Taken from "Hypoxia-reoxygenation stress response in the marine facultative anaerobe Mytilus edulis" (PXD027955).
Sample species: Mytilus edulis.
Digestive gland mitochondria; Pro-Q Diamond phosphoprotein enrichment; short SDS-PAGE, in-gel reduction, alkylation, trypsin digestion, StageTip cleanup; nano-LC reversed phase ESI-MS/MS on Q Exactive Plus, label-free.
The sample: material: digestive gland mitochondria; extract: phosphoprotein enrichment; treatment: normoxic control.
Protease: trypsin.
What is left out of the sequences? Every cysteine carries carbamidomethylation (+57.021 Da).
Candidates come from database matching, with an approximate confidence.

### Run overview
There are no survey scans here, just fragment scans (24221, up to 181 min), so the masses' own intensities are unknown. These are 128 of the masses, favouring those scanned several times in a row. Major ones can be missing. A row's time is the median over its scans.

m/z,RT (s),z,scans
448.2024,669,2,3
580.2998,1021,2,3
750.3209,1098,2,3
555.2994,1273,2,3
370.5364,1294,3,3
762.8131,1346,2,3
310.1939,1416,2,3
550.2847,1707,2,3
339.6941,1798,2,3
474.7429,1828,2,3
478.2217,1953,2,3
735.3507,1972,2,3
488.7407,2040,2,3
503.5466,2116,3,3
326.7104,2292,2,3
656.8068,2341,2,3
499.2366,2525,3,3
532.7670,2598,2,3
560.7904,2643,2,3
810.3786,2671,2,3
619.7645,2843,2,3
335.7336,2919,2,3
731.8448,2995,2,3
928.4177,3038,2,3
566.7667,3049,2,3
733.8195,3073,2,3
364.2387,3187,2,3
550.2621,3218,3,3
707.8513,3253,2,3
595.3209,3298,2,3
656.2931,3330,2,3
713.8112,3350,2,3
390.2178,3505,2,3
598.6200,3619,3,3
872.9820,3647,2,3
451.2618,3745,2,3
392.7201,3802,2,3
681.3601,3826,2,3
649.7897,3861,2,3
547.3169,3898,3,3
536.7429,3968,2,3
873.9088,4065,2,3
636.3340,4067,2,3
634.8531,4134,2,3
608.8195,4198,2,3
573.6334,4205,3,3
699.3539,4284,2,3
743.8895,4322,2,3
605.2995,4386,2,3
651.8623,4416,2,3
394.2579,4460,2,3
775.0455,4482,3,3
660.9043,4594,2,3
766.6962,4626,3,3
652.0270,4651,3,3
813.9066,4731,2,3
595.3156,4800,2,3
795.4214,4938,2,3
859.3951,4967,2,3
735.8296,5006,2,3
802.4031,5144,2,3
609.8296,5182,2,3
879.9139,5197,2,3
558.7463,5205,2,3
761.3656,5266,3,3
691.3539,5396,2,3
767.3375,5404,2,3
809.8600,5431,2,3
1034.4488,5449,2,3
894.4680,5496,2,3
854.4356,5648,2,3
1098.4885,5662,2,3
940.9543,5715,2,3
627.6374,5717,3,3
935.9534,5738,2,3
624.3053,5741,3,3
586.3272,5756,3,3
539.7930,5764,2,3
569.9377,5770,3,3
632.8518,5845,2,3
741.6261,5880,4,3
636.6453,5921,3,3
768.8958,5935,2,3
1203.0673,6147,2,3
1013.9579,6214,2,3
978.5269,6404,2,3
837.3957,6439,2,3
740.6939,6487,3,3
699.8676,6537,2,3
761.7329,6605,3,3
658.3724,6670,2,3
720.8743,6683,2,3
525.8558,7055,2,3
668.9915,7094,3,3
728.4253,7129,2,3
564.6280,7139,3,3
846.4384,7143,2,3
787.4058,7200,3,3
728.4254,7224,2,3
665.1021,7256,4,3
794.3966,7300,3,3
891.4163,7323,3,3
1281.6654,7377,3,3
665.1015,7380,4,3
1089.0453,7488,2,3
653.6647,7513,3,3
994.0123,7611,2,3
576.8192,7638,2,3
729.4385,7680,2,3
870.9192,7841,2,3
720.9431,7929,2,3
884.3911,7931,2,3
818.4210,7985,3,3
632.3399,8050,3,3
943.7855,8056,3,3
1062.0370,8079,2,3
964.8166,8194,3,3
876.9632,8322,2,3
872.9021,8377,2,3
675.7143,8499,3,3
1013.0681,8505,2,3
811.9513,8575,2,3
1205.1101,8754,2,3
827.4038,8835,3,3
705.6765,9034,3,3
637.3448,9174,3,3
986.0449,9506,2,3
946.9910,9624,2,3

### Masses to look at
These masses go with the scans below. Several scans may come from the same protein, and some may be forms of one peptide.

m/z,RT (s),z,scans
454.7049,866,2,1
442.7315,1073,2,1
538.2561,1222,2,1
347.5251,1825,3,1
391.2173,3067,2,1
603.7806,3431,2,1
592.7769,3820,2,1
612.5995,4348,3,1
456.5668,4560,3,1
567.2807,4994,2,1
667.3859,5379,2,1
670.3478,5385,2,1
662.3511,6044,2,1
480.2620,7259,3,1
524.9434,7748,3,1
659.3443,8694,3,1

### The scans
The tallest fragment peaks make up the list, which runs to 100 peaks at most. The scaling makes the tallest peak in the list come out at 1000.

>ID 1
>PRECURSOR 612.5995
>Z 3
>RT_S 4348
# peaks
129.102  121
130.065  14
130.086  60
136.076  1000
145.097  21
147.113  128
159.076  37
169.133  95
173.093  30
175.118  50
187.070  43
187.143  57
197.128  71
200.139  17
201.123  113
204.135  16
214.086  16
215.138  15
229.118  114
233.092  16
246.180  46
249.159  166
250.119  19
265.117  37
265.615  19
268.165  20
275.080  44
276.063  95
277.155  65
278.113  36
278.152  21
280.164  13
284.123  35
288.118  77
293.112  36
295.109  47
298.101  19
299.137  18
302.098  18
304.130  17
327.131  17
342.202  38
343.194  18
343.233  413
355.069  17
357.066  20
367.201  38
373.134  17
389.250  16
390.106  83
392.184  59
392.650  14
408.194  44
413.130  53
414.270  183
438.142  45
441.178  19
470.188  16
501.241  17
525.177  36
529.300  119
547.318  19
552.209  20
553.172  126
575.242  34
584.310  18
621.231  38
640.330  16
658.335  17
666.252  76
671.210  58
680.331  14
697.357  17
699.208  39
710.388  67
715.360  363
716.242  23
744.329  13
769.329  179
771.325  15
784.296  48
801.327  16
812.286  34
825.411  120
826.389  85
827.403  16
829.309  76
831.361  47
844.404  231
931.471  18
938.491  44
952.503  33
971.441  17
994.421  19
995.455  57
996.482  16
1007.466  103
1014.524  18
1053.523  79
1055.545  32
Best candidate: YIDCNYYEGEDAPVK
Assignment confidence: high
Protein: NADH dehydrogenase [ubiquinone] 1 beta subcomplex subunit 10 (MEDL_31146, A0A8S3SAQ3)
What each peak is: 129.102 = y1-18, 130.086 = y1-17, 136.076 = Imm-Y, 147.113 = y1, 159.076 = int(EG-28), 169.133 = int(PV-28), 187.070 = int(EG), 197.128 = int(PV), 201.123 = int(ID-28), 229.118 = int(ID), 246.180 = y2, 249.159 = a2, 250.119 = int(NY-28), 265.117 = int(YE-28), 268.165 = int(APV), 275.080 = int(CN), 276.063 = int(DC), 277.155 = b2, 278.113 = int(NY), 284.123 = int(DAP), 293.112 = int(YE), 299.137 = int(YY-28), 302.098 = int(GED), 327.131 = int(YY), 343.233 = y3, 373.134 = int(GEDA), 390.106 = int(DCN), 392.184 = b3, 414.270 = y4, 438.142 = int(CNY), 441.178 = int(NYY), 529.300 = y5, 552.209 = b4, 553.172 = int(DCNY), 640.330 = y6-18, 658.335 = y6, 666.252 = b5, 697.357 = y7-18, 715.360 = y7, 801.327 = a6, 812.286 = b6-17, 826.389 = y8-18, 829.309 = b6, 844.404 = y8, 1007.466 = y9

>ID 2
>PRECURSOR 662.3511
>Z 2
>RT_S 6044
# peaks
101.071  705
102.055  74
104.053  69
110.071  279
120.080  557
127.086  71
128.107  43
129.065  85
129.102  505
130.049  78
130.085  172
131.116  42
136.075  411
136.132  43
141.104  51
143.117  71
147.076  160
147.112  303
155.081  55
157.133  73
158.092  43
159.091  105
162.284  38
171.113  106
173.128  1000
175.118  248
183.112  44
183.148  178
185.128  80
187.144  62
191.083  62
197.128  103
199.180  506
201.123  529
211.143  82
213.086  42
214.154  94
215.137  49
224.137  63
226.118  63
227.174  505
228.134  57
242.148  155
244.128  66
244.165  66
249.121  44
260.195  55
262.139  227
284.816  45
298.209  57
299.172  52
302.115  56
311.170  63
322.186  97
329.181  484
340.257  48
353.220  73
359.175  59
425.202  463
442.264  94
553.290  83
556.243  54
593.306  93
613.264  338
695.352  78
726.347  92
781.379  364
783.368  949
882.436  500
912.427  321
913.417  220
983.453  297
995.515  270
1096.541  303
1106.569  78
Best candidate: SLQLVGLGMYDK
Assignment confidence: high
Protein: MRPS27 (MEDL_52576, A0A8S3UC83)
What each peak is: 101.071 = Imm-Q, 104.053 = Imm-M, 129.102 = y1-18, 130.085 = y1-17, 136.075 = Imm-Y, 143.117 = int(GL-28), 147.112 = y1, 171.113 = int(GL), 173.128 = a2, 183.112 = b2-18, 201.123 = b2, 214.154 = int(LQ-28), 228.134 = int(GLG), 242.148 = int(LQ), 244.128 = y2-18, 262.139 = y2, 311.170 = b3-18, 329.181 = b3, 359.175 = int(GLGM), 425.202 = y3, 442.264 = b4, 553.290 = y10-18^2+, 556.243 = y4, 613.264 = y5, 726.347 = y6, 783.368 = y7, 882.436 = y8, 995.515 = y9

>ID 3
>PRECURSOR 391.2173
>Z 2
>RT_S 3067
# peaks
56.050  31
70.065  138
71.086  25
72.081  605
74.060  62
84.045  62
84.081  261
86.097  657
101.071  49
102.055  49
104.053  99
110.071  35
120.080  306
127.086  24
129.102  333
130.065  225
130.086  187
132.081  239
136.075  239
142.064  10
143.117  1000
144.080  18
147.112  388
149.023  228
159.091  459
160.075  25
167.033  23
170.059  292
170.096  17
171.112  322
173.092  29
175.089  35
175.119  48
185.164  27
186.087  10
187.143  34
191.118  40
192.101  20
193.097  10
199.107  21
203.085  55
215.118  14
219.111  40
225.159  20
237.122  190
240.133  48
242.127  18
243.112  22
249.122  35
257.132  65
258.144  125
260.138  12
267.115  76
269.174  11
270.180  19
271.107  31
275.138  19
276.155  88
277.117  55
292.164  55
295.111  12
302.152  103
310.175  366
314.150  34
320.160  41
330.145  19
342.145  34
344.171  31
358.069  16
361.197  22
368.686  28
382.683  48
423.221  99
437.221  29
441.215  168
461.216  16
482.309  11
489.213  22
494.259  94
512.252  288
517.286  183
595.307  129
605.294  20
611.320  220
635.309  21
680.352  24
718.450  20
Best candidate: GLVAMYK
Assignment confidence: fairly high
Protein: NADH dehydrogenase [ubiquinone] 1 beta subcomplex subunit 10 (MEDL_31146, A0A8S3SAQ3)
What each peak is: 72.081 = Imm-V, 84.081 = Imm-K-17, 86.097 = Imm-L/I, 104.053 = Imm-M, 129.102 = y1-18, 130.086 = y1-17, 136.075 = Imm-Y, 143.117 = a2, 147.112 = y1, 171.112 = b2, 175.089 = int(AM-28), 203.085 = int(AM), 267.115 = int(MY-28), 270.180 = b3, 292.164 = y2-18, 295.111 = int(MY), 302.152 = int(VAM), 310.175 = y2, 441.215 = y3, 512.252 = y4, 611.320 = y5

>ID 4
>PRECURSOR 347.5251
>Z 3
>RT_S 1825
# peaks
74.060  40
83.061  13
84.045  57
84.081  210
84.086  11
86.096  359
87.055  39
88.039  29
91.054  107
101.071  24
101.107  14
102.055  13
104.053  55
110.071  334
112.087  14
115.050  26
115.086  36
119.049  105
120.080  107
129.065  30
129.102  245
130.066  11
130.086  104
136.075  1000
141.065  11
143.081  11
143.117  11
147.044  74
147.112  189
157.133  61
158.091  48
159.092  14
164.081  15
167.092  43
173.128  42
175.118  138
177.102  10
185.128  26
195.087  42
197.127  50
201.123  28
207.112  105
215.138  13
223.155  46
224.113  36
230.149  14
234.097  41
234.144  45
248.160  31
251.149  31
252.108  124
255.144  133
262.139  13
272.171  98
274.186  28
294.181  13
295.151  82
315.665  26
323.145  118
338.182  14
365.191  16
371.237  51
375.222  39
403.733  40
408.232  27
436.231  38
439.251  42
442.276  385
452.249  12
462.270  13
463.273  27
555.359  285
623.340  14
Best candidate: YAGGHIAVPR
Assignment confidence: high
Protein: ADAMTS13 (MEDL_63004, A0A8S3V114)
What each peak is: 86.096 = Imm-L/I, 87.055 = int(GG-28), 101.071 = int(AG-28), 110.071 = Imm-H, 112.087 = Imm-R-17, 115.050 = int(GG), 129.065 = int(AG), 136.075 = Imm-Y, 157.133 = int(IA-28), 158.091 = y1-17, 167.092 = int(GH-28), 175.118 = y1, 185.128 = int(IA), 195.087 = int(GH), 197.127 = int(VP), 207.112 = a2, 223.155 = int(HI-28), 251.149 = int(HI), 252.108 = int(GGH), 255.144 = y2-17, 272.171 = y2, 323.145 = int(AGGH), 365.191 = int(GGHI), 371.237 = y3, 375.222 = y7^2+, 403.733 = y8^2+, 439.251 = y9^2+, 442.276 = y4, 555.359 = y5

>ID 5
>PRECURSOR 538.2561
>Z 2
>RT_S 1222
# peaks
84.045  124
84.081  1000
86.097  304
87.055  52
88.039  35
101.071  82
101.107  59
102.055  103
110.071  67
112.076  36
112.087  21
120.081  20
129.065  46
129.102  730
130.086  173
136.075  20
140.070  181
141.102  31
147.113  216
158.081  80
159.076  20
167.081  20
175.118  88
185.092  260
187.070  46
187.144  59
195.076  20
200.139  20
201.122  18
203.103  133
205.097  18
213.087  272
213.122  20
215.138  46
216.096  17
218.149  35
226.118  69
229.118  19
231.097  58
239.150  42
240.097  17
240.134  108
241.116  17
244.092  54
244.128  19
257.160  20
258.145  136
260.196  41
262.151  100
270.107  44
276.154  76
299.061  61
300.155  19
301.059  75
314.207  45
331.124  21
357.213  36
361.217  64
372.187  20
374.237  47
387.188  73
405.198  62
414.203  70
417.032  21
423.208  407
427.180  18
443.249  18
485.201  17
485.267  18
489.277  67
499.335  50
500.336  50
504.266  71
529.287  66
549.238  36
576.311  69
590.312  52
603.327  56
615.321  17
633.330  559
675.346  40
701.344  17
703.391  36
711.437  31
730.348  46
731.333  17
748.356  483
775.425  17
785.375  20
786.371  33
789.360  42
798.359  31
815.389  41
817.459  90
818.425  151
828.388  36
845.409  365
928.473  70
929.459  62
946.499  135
Best candidate: ETPDGSQVSR
Assignment confidence: high
Protein: MRPS27 (MEDL_52576, A0A8S3UC83)
What each peak is: 84.045 = Imm-E-18, 88.039 = Imm-D, 101.071 = Imm-Q, 102.055 = a1, 112.087 = Imm-R-17, 175.118 = y1, 203.103 = a2, 213.087 = b2-18, 231.097 = b2, 262.151 = y2, 270.107 = int(PDG), 300.155 = a3, 361.217 = y3, 372.187 = int(GSQV), 414.203 = y8-18^2+, 423.208 = y8^2+, 485.201 = int(PDGSQ), 489.277 = y4, 576.311 = y5, 615.321 = y6-18, 633.330 = y6, 730.348 = y7-18, 731.333 = y7-17, 748.356 = y7, 828.388 = y8-17, 845.409 = y8

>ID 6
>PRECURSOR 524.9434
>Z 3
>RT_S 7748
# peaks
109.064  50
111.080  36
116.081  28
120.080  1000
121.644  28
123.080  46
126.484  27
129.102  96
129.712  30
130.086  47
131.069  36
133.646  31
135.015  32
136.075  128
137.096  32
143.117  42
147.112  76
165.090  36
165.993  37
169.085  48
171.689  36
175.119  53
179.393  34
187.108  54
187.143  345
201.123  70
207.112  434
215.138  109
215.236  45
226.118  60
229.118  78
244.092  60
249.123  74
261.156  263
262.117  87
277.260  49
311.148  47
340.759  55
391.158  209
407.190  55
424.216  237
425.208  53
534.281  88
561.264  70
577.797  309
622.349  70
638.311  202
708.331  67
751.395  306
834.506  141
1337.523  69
Best candidate: VAFNEFILDVYNK at M+1
Assignment confidence: high
Protein: MRPS27 (MEDL_52576, A0A8S3UC83)
What each peak is: 120.080 = Imm-F, 129.102 = y1-18, 130.086 = y1-17, 136.075 = Imm-Y, 143.117 = a2, 147.112 = y1, 201.123 = int(LD-28), 229.118 = int(LD), 244.092 = int(NE), 261.156 = y2, 262.117 = int(FN), 311.148 = y5-17^2+, 391.158 = int(FNE), 407.190 = y3-17, 424.216 = y3, 561.264 = b5, 638.311 = y5, 708.331 = b6, 751.395 = y6

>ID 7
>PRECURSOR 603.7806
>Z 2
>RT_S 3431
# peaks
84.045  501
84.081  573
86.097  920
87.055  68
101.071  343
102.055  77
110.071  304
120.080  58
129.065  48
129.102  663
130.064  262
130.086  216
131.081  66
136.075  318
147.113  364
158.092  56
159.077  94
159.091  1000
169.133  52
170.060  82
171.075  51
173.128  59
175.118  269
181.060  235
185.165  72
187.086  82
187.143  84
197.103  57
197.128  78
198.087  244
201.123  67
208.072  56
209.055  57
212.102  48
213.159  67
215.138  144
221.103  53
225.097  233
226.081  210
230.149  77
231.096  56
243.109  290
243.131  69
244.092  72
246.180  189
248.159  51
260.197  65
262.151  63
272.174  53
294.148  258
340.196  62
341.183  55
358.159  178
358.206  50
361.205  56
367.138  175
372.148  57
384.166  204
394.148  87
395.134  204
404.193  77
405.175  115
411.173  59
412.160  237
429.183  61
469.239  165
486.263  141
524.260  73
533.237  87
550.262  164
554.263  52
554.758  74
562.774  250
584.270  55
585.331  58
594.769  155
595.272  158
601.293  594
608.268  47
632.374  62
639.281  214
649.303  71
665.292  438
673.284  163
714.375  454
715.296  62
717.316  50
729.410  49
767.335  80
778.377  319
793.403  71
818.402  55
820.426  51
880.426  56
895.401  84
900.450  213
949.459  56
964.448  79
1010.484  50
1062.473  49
Best candidate: QNWLDQQM[+15.9949]K
Assignment confidence: high
Protein: MRPS27 (MEDL_52576, A0A8S3UC83)
What each peak is: 84.045 = Imm-Q-17, 84.081 = Imm-K-17, 86.097 = Imm-L/I, 87.055 = Imm-N, 101.071 = a1, 129.102 = y1-18, 130.086 = y1-17, 147.113 = y1, 159.091 = Imm-W, 225.097 = b2-18, 226.081 = b2-17, 230.149 = y2-64, 243.109 = b2, 294.148 = y2, 358.206 = y3-64, 372.148 = int(DQQ), 404.193 = y3-18, 405.175 = y3-17, 411.173 = b3-18, 412.160 = b3-17, 429.183 = b3, 486.263 = y4-64, 524.260 = b4-18, 533.237 = y4-17, 550.262 = y4, 594.769 = p-18^2+, 595.272 = p-17^2+, 601.293 = y5-64, 639.281 = b5-18, 665.292 = y5, 714.375 = y6-64, 767.335 = b6-18, 778.377 = y6, 895.401 = b7-18, 900.450 = y7-64, 964.448 = y7

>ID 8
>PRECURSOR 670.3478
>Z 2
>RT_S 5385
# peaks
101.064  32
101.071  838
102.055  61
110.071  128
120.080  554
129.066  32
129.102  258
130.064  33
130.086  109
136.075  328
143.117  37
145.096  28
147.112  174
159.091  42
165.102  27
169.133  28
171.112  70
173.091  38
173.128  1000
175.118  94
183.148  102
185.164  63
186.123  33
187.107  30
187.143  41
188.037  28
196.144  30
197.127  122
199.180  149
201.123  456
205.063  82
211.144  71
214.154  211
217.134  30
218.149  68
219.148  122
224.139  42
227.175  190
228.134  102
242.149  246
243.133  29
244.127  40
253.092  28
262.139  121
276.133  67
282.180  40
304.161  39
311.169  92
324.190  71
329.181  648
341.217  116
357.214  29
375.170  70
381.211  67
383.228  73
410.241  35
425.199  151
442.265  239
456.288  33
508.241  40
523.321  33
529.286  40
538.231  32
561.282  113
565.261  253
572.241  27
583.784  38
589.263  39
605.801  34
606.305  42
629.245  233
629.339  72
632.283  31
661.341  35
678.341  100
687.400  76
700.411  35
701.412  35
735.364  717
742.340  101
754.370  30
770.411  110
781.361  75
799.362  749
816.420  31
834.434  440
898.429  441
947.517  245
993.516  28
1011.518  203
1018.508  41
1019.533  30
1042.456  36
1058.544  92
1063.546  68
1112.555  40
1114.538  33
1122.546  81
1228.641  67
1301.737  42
Relative to scan 2, this peptide measures about 15.99 Da heavier. The peaks in common include that scan's b2, b3, b4, y1, y2 and y3. Moved by the same mass: scan 2's y4 to 572.241, y6 to 742.340, y7 to 799.362, y8 to 898.429, y9 to 1011.518.
Best candidate: SLQLVGLGM[+15.9949]YDK
Assignment confidence: high
Protein: MRPS27 (MEDL_52576, A0A8S3UC83)
What each peak is: 101.071 = Imm-Q, 129.102 = y1-18, 130.086 = y1-17, 136.075 = Imm-Y, 147.112 = y1, 173.128 = a2, 201.123 = b2, 228.134 = int(GLG), 244.127 = y2-18, 262.139 = y2, 311.169 = b3-18, 329.181 = b3, 341.217 = int(QLV), 375.170 = int(GLGM[+15.9949]), 425.199 = y3, 442.265 = b4, 508.241 = y4-64, 523.321 = b5-18, 561.282 = y10-18^2+, 565.261 = y5-64, 572.241 = y4, 661.341 = p-18^2+, 678.341 = y6-64, 735.364 = y7-64, 742.340 = y6, 781.361 = y7-18, 799.362 = y7, 834.434 = y8-64, 898.429 = y8, 947.517 = y9-64, 993.516 = y9-18, 1011.518 = y9, 1122.546 = y10-17

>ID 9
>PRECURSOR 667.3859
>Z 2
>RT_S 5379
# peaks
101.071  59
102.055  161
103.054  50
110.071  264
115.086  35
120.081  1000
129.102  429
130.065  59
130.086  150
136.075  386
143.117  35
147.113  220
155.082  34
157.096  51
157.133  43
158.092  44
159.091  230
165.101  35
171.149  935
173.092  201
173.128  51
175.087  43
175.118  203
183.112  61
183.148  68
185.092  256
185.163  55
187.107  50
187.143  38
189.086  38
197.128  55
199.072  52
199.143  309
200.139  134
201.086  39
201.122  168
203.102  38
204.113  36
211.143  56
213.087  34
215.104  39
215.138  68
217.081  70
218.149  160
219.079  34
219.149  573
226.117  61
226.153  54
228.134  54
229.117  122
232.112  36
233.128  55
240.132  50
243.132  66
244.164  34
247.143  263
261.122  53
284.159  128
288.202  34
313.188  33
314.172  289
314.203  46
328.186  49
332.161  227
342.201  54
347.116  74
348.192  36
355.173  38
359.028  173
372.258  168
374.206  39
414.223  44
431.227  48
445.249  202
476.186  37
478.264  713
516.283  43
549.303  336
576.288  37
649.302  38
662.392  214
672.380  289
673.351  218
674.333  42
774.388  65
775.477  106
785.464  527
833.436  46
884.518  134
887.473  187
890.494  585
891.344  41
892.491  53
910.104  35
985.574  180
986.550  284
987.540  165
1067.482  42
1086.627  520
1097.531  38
Best candidate: FVTTVLNIAAQR at M+1
Assignment confidence: high
Protein: ADAMTS13 (MEDL_63004, A0A8S3V114)
What each peak is: 101.071 = Imm-Q, 120.081 = Imm-F, 158.092 = y1-17, 175.118 = y1, 219.149 = a2, 247.143 = b2, 328.186 = y6-17^2+, 348.192 = b3, 431.227 = b4-18, 445.249 = y4, 672.380 = y6, 785.464 = y7, 884.518 = y8, 985.574 = y9, 1086.627 = y10

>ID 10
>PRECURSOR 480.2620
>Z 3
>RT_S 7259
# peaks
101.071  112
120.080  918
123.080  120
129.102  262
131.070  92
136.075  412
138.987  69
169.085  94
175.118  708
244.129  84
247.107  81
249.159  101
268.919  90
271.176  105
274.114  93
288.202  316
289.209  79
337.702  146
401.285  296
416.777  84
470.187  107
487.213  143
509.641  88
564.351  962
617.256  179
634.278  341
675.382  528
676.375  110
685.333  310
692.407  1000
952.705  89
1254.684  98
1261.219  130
Best candidate: DKENFLQYLLR
Assignment confidence: high
Protein: SRCR domain-containing protein (MEDL_37353, A0A8S3SWP0)
What each peak is: 101.071 = Imm-Q, 120.080 = Imm-F, 136.075 = Imm-Y, 175.118 = y1, 244.129 = b2, 271.176 = y2-17, 288.202 = y2, 401.285 = y3, 470.187 = b4-17, 487.213 = b4, 564.351 = y4, 617.256 = b5-17, 634.278 = b5, 675.382 = y5-17, 692.407 = y5

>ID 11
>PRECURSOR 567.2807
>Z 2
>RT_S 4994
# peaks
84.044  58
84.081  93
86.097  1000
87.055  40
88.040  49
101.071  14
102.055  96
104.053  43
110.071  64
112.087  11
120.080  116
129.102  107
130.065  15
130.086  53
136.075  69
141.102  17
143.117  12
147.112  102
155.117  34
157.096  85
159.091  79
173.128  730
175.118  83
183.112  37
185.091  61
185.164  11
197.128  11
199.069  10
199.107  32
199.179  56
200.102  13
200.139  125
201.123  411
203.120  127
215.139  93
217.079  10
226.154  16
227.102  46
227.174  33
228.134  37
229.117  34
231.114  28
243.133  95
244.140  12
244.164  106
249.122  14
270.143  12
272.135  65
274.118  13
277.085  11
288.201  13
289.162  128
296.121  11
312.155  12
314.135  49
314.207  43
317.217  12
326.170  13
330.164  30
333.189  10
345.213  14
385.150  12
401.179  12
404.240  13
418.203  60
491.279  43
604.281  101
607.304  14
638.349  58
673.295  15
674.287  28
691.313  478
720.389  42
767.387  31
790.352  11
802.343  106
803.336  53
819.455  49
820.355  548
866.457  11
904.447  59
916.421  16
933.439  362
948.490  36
Best candidate: SLIESWENR
Assignment confidence: high
Protein: MRPS27 (MEDL_52576, A0A8S3UC83)
What each peak is: 84.044 = Imm-E-18, 86.097 = Imm-L/I, 87.055 = Imm-N, 102.055 = Imm-E, 112.087 = Imm-R-17, 159.091 = Imm-W, 173.128 = a2, 175.118 = y1, 183.112 = b2-18, 199.069 = int(ES-18), 199.179 = int(LI-28), 201.123 = b2, 215.139 = int(IE-28), 217.079 = int(ES), 227.174 = int(LI), 243.133 = int(IE), 272.135 = y2-17, 274.118 = int(SW), 289.162 = y2, 312.155 = int(IES-18), 314.207 = b3, 330.164 = int(IES), 401.179 = y3-17, 418.203 = y3, 604.281 = y4, 674.287 = y5-17, 691.313 = y5, 802.343 = y6-18, 803.336 = y6-17, 820.355 = y6, 916.421 = y7-17, 933.439 = y7

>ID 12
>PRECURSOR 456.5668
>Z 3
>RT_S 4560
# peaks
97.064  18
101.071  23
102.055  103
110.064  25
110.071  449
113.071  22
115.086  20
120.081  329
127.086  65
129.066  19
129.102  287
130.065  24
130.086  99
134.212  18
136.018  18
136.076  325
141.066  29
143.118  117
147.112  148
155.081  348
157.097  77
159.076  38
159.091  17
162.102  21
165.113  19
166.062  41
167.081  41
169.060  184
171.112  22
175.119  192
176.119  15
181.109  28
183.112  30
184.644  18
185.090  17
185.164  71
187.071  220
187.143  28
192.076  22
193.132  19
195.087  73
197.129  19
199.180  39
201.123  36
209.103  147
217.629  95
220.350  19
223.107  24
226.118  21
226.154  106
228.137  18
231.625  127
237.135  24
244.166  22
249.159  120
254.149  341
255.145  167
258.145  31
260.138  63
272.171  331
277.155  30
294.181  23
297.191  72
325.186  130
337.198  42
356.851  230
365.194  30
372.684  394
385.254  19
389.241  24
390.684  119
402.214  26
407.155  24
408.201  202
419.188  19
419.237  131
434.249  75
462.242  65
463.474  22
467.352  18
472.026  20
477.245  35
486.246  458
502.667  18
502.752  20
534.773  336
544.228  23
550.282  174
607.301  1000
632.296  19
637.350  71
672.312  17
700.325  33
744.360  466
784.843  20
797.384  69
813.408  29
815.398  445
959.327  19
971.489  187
Best candidate: EGLPGVAHGMFPR
Assignment confidence: high
Protein: Ubiquinone biosynthesis protein (MEDL_40798, A0A8S3TB03)
What each peak is: 102.055 = a1, 110.071 = Imm-H, 120.081 = Imm-F, 127.086 = int(PG-28), 129.102 = int(GV-28), 143.118 = int(GL-28), 155.081 = int(PG), 157.097 = int(GV), 159.076 = a2, 169.060 = b2-18, 171.112 = int(GL), 175.119 = y1, 181.109 = int(AH-28), 187.071 = b2, 195.087 = int(HG), 209.103 = int(AH), 254.149 = int(PGV), 255.145 = y2-17, 272.171 = y2, 325.186 = int(GLPG), 356.851 = y10^3+, 365.194 = int(GVAH), 372.684 = y6^2+, 402.214 = y3-17, 408.201 = y7^2+, 419.237 = y3, 462.242 = int(PGVAH), 486.246 = y9^2+, 534.773 = y10^2+, 550.282 = y4, 607.301 = y5, 744.360 = y6, 815.398 = y7, 971.489 = y9

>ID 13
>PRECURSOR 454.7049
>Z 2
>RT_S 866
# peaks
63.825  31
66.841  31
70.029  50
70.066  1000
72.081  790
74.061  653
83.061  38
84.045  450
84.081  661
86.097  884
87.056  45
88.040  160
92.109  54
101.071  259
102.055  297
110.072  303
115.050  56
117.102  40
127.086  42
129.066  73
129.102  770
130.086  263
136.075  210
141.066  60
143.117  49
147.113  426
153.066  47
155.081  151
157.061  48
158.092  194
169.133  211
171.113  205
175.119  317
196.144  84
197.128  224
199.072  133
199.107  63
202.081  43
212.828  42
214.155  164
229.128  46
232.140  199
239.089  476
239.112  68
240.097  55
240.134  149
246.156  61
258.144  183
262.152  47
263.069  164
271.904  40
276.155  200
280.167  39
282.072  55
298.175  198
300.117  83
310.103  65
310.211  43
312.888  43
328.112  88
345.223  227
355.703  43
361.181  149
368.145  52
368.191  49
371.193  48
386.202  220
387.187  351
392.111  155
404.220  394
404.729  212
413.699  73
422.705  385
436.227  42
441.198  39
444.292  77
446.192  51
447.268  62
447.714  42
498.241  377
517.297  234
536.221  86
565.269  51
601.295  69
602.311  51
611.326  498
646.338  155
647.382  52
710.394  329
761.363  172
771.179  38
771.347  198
Best candidate: M[+15.9949]DEIQEK
Assignment confidence: high
Protein: MRPS27 (MEDL_52576, A0A8S3UC83)
What each peak is: 84.045 = Imm-E-18, 84.081 = Imm-K-17, 86.097 = Imm-L/I, 88.040 = Imm-D, 101.071 = Imm-Q, 102.055 = Imm-E, 129.102 = y1-18, 130.086 = y1-17, 147.113 = y1, 199.072 = b2-64, 258.144 = y2-18, 263.069 = b2, 276.155 = y2, 328.112 = b3-64, 371.193 = int(EIQ), 386.202 = y3-18, 387.187 = y3-17, 392.111 = b3, 422.705 = p-64^2+, 441.198 = b4-64, 446.192 = p-17^2+, 517.297 = y4, 646.338 = y5, 761.363 = y6
Probable co-eluting peptide: TPVLHEGR, 2+, precursor 454.75. Ions: 175.119 = y1, 199.107 = b2, 232.140 = y2, 298.175 = b3, 361.181 = y3, 498.241 = y4, 611.326 = y5, 710.394 = y6

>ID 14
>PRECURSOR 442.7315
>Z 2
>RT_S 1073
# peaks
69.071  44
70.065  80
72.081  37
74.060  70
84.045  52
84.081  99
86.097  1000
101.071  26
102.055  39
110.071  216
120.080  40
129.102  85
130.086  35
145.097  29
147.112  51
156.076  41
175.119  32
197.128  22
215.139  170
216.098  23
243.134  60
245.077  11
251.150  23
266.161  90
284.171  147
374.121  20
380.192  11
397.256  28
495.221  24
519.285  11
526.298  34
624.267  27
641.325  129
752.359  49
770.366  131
Best candidate: IEDEIHK at M+1
Assignment confidence: high
Protein: MRPS27 (MEDL_52576, A0A8S3UC83)
What each peak is: 84.045 = Imm-E-18, 84.081 = Imm-K-17, 86.097 = Imm-L/I, 102.055 = Imm-E, 110.071 = Imm-H, 129.102 = y1-18, 130.086 = y1-17, 147.112 = y1, 215.139 = a2, 243.134 = b2, 245.077 = int(ED), 251.150 = int(IH), 266.161 = y2-18, 284.171 = y2, 374.121 = int(EDE), 380.192 = int(EIH), 397.256 = y3, 495.221 = int(DEIH), 526.298 = y4, 641.325 = y5, 752.359 = y6-18, 770.366 = y6

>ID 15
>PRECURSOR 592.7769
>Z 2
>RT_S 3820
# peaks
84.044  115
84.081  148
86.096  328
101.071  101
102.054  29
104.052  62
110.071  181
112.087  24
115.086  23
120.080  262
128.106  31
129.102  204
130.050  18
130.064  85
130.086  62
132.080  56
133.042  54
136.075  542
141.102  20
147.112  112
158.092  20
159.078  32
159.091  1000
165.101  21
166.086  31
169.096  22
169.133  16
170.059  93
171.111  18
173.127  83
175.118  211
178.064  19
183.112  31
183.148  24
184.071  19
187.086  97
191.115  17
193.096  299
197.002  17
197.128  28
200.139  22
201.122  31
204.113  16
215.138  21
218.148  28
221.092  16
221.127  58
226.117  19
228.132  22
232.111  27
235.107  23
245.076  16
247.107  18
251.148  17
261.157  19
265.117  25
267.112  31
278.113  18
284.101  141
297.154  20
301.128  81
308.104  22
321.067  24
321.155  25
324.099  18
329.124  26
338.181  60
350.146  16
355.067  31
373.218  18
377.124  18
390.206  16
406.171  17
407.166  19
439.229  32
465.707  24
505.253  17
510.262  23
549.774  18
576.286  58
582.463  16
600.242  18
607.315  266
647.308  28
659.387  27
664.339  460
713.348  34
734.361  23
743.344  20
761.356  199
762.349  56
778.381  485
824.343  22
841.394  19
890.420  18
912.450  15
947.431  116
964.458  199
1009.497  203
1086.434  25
Best candidate: unidentified

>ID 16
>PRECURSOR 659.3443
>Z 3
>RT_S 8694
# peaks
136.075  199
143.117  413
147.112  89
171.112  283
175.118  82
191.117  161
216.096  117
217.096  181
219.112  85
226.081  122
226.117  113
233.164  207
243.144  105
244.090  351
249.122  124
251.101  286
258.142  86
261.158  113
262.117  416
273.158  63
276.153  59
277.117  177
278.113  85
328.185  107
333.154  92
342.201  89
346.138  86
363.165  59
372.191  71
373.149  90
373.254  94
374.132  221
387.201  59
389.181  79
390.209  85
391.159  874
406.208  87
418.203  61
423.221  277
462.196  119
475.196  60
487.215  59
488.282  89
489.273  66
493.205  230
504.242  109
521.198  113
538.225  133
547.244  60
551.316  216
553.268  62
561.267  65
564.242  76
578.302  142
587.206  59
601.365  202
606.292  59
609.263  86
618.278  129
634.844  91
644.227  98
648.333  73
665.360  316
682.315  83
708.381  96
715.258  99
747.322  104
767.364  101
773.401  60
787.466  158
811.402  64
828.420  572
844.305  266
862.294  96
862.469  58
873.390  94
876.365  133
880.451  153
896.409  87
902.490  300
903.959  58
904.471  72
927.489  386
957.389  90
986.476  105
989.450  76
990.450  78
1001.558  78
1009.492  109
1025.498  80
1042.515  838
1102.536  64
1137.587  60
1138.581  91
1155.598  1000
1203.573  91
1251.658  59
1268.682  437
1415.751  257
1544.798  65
Best candidate: VAFNEFILDVYNKFEK
Assignment confidence: high
Protein: MRPS27 (MEDL_52576, A0A8S3UC83)
What each peak is: 136.075 = Imm-Y, 143.117 = a2, 147.112 = y1, 171.112 = b2, 191.117 = int(AF-28), 216.096 = int(NE-28), 219.112 = int(AF), 226.081 = int(NE-18), 233.164 = int(FI-28), 243.144 = int(NK), 244.090 = int(NE), 249.122 = int(EF-28), 258.142 = y2-18, 261.158 = int(FI), 262.117 = int(FN), 276.153 = y2, 277.117 = int(EF), 278.113 = int(YN), 328.185 = int(LDV), 333.154 = int(AFN), 342.201 = int(ILD), 373.149 = int(FNE-18), 390.209 = int(NKF), 391.159 = int(FNE), 406.208 = int(YNK), 423.221 = y3, 462.196 = int(AFNE), 504.242 = int(NEFI), 538.225 = int(FNEF), 551.316 = y4, 561.267 = b5, 578.302 = y9^2+, 634.844 = y10^2+, 648.333 = y5-17, 665.360 = y5, 708.381 = y11^2+, 811.402 = y6-17, 828.420 = y6, 927.489 = y7, 1025.498 = y8-17, 1042.515 = y8, 1137.587 = y9-18, 1138.581 = y9-17, 1155.598 = y9, 1251.658 = y10-17, 1268.682 = y10, 1415.751 = y11, 1544.798 = y12

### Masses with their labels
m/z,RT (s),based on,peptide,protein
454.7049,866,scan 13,M[+15.9949]DEIQEK,MRPS27 (A0A8S3UC83)
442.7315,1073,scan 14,IEDEIHK at M+1,MRPS27 (A0A8S3UC83)
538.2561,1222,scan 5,ETPDGSQVSR,MRPS27 (A0A8S3UC83)
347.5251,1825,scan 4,YAGGHIAVPR,ADAMTS13 (A0A8S3V114)
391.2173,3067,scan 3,GLVAMYK,NADH dehydrogenase [ubiquinone] 1 beta subcomplex subunit 10 (A0A8S3SAQ3)
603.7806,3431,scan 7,QNWLDQQM[+15.9949]K,MRPS27 (A0A8S3UC83)
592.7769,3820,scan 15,unknown,-
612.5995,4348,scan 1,YIDCNYYEGEDAPVK,NADH dehydrogenase [ubiquinone] 1 beta subcomplex subunit 10 (A0A8S3SAQ3)
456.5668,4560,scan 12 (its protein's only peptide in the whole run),EGLPGVAHGMFPR,Ubiquinone biosynthesis protein (A0A8S3TB03) (rests on one peptide)
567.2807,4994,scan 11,SLIESWENR,MRPS27 (A0A8S3UC83)
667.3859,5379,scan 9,FVTTVLNIAAQR at M+1,ADAMTS13 (A0A8S3V114)
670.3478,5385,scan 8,SLQLVGLGM[+15.9949]YDK,MRPS27 (A0A8S3UC83)
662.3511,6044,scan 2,SLQLVGLGMYDK,MRPS27 (A0A8S3UC83)
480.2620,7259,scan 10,DKENFLQYLLR,SRCR domain-containing protein (A0A8S3SWP0)
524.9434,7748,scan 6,VAFNEFILDVYNK at M+1,MRPS27 (A0A8S3UC83)
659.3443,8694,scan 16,VAFNEFILDVYNKFEK,MRPS27 (A0A8S3UC83)

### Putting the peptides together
- Scans 1 and 3: 2 peptides of NADH dehydrogenase [ubiquinone] 1 beta subcomplex subunit 10 (MEDL_31146, A0A8S3SAQ3). These scans cover residues 15-21 and 91-105 of its 155 residues.
- Scans 2, 5, 6, 7, 8, 11, 13, 14 and 16: 8 peptides of MRPS27 (MEDL_52576, A0A8S3UC83). These scans cover residues 51-66, 101-110, 259-270, 322-328, 386-394, 396-404 and 412-418 of its 479 residues.
- Scans 4 and 9: 2 peptides of ADAMTS13 (MEDL_63004, A0A8S3V114). These scans cover residues 238-249 and 606-615 of its 1588 residues.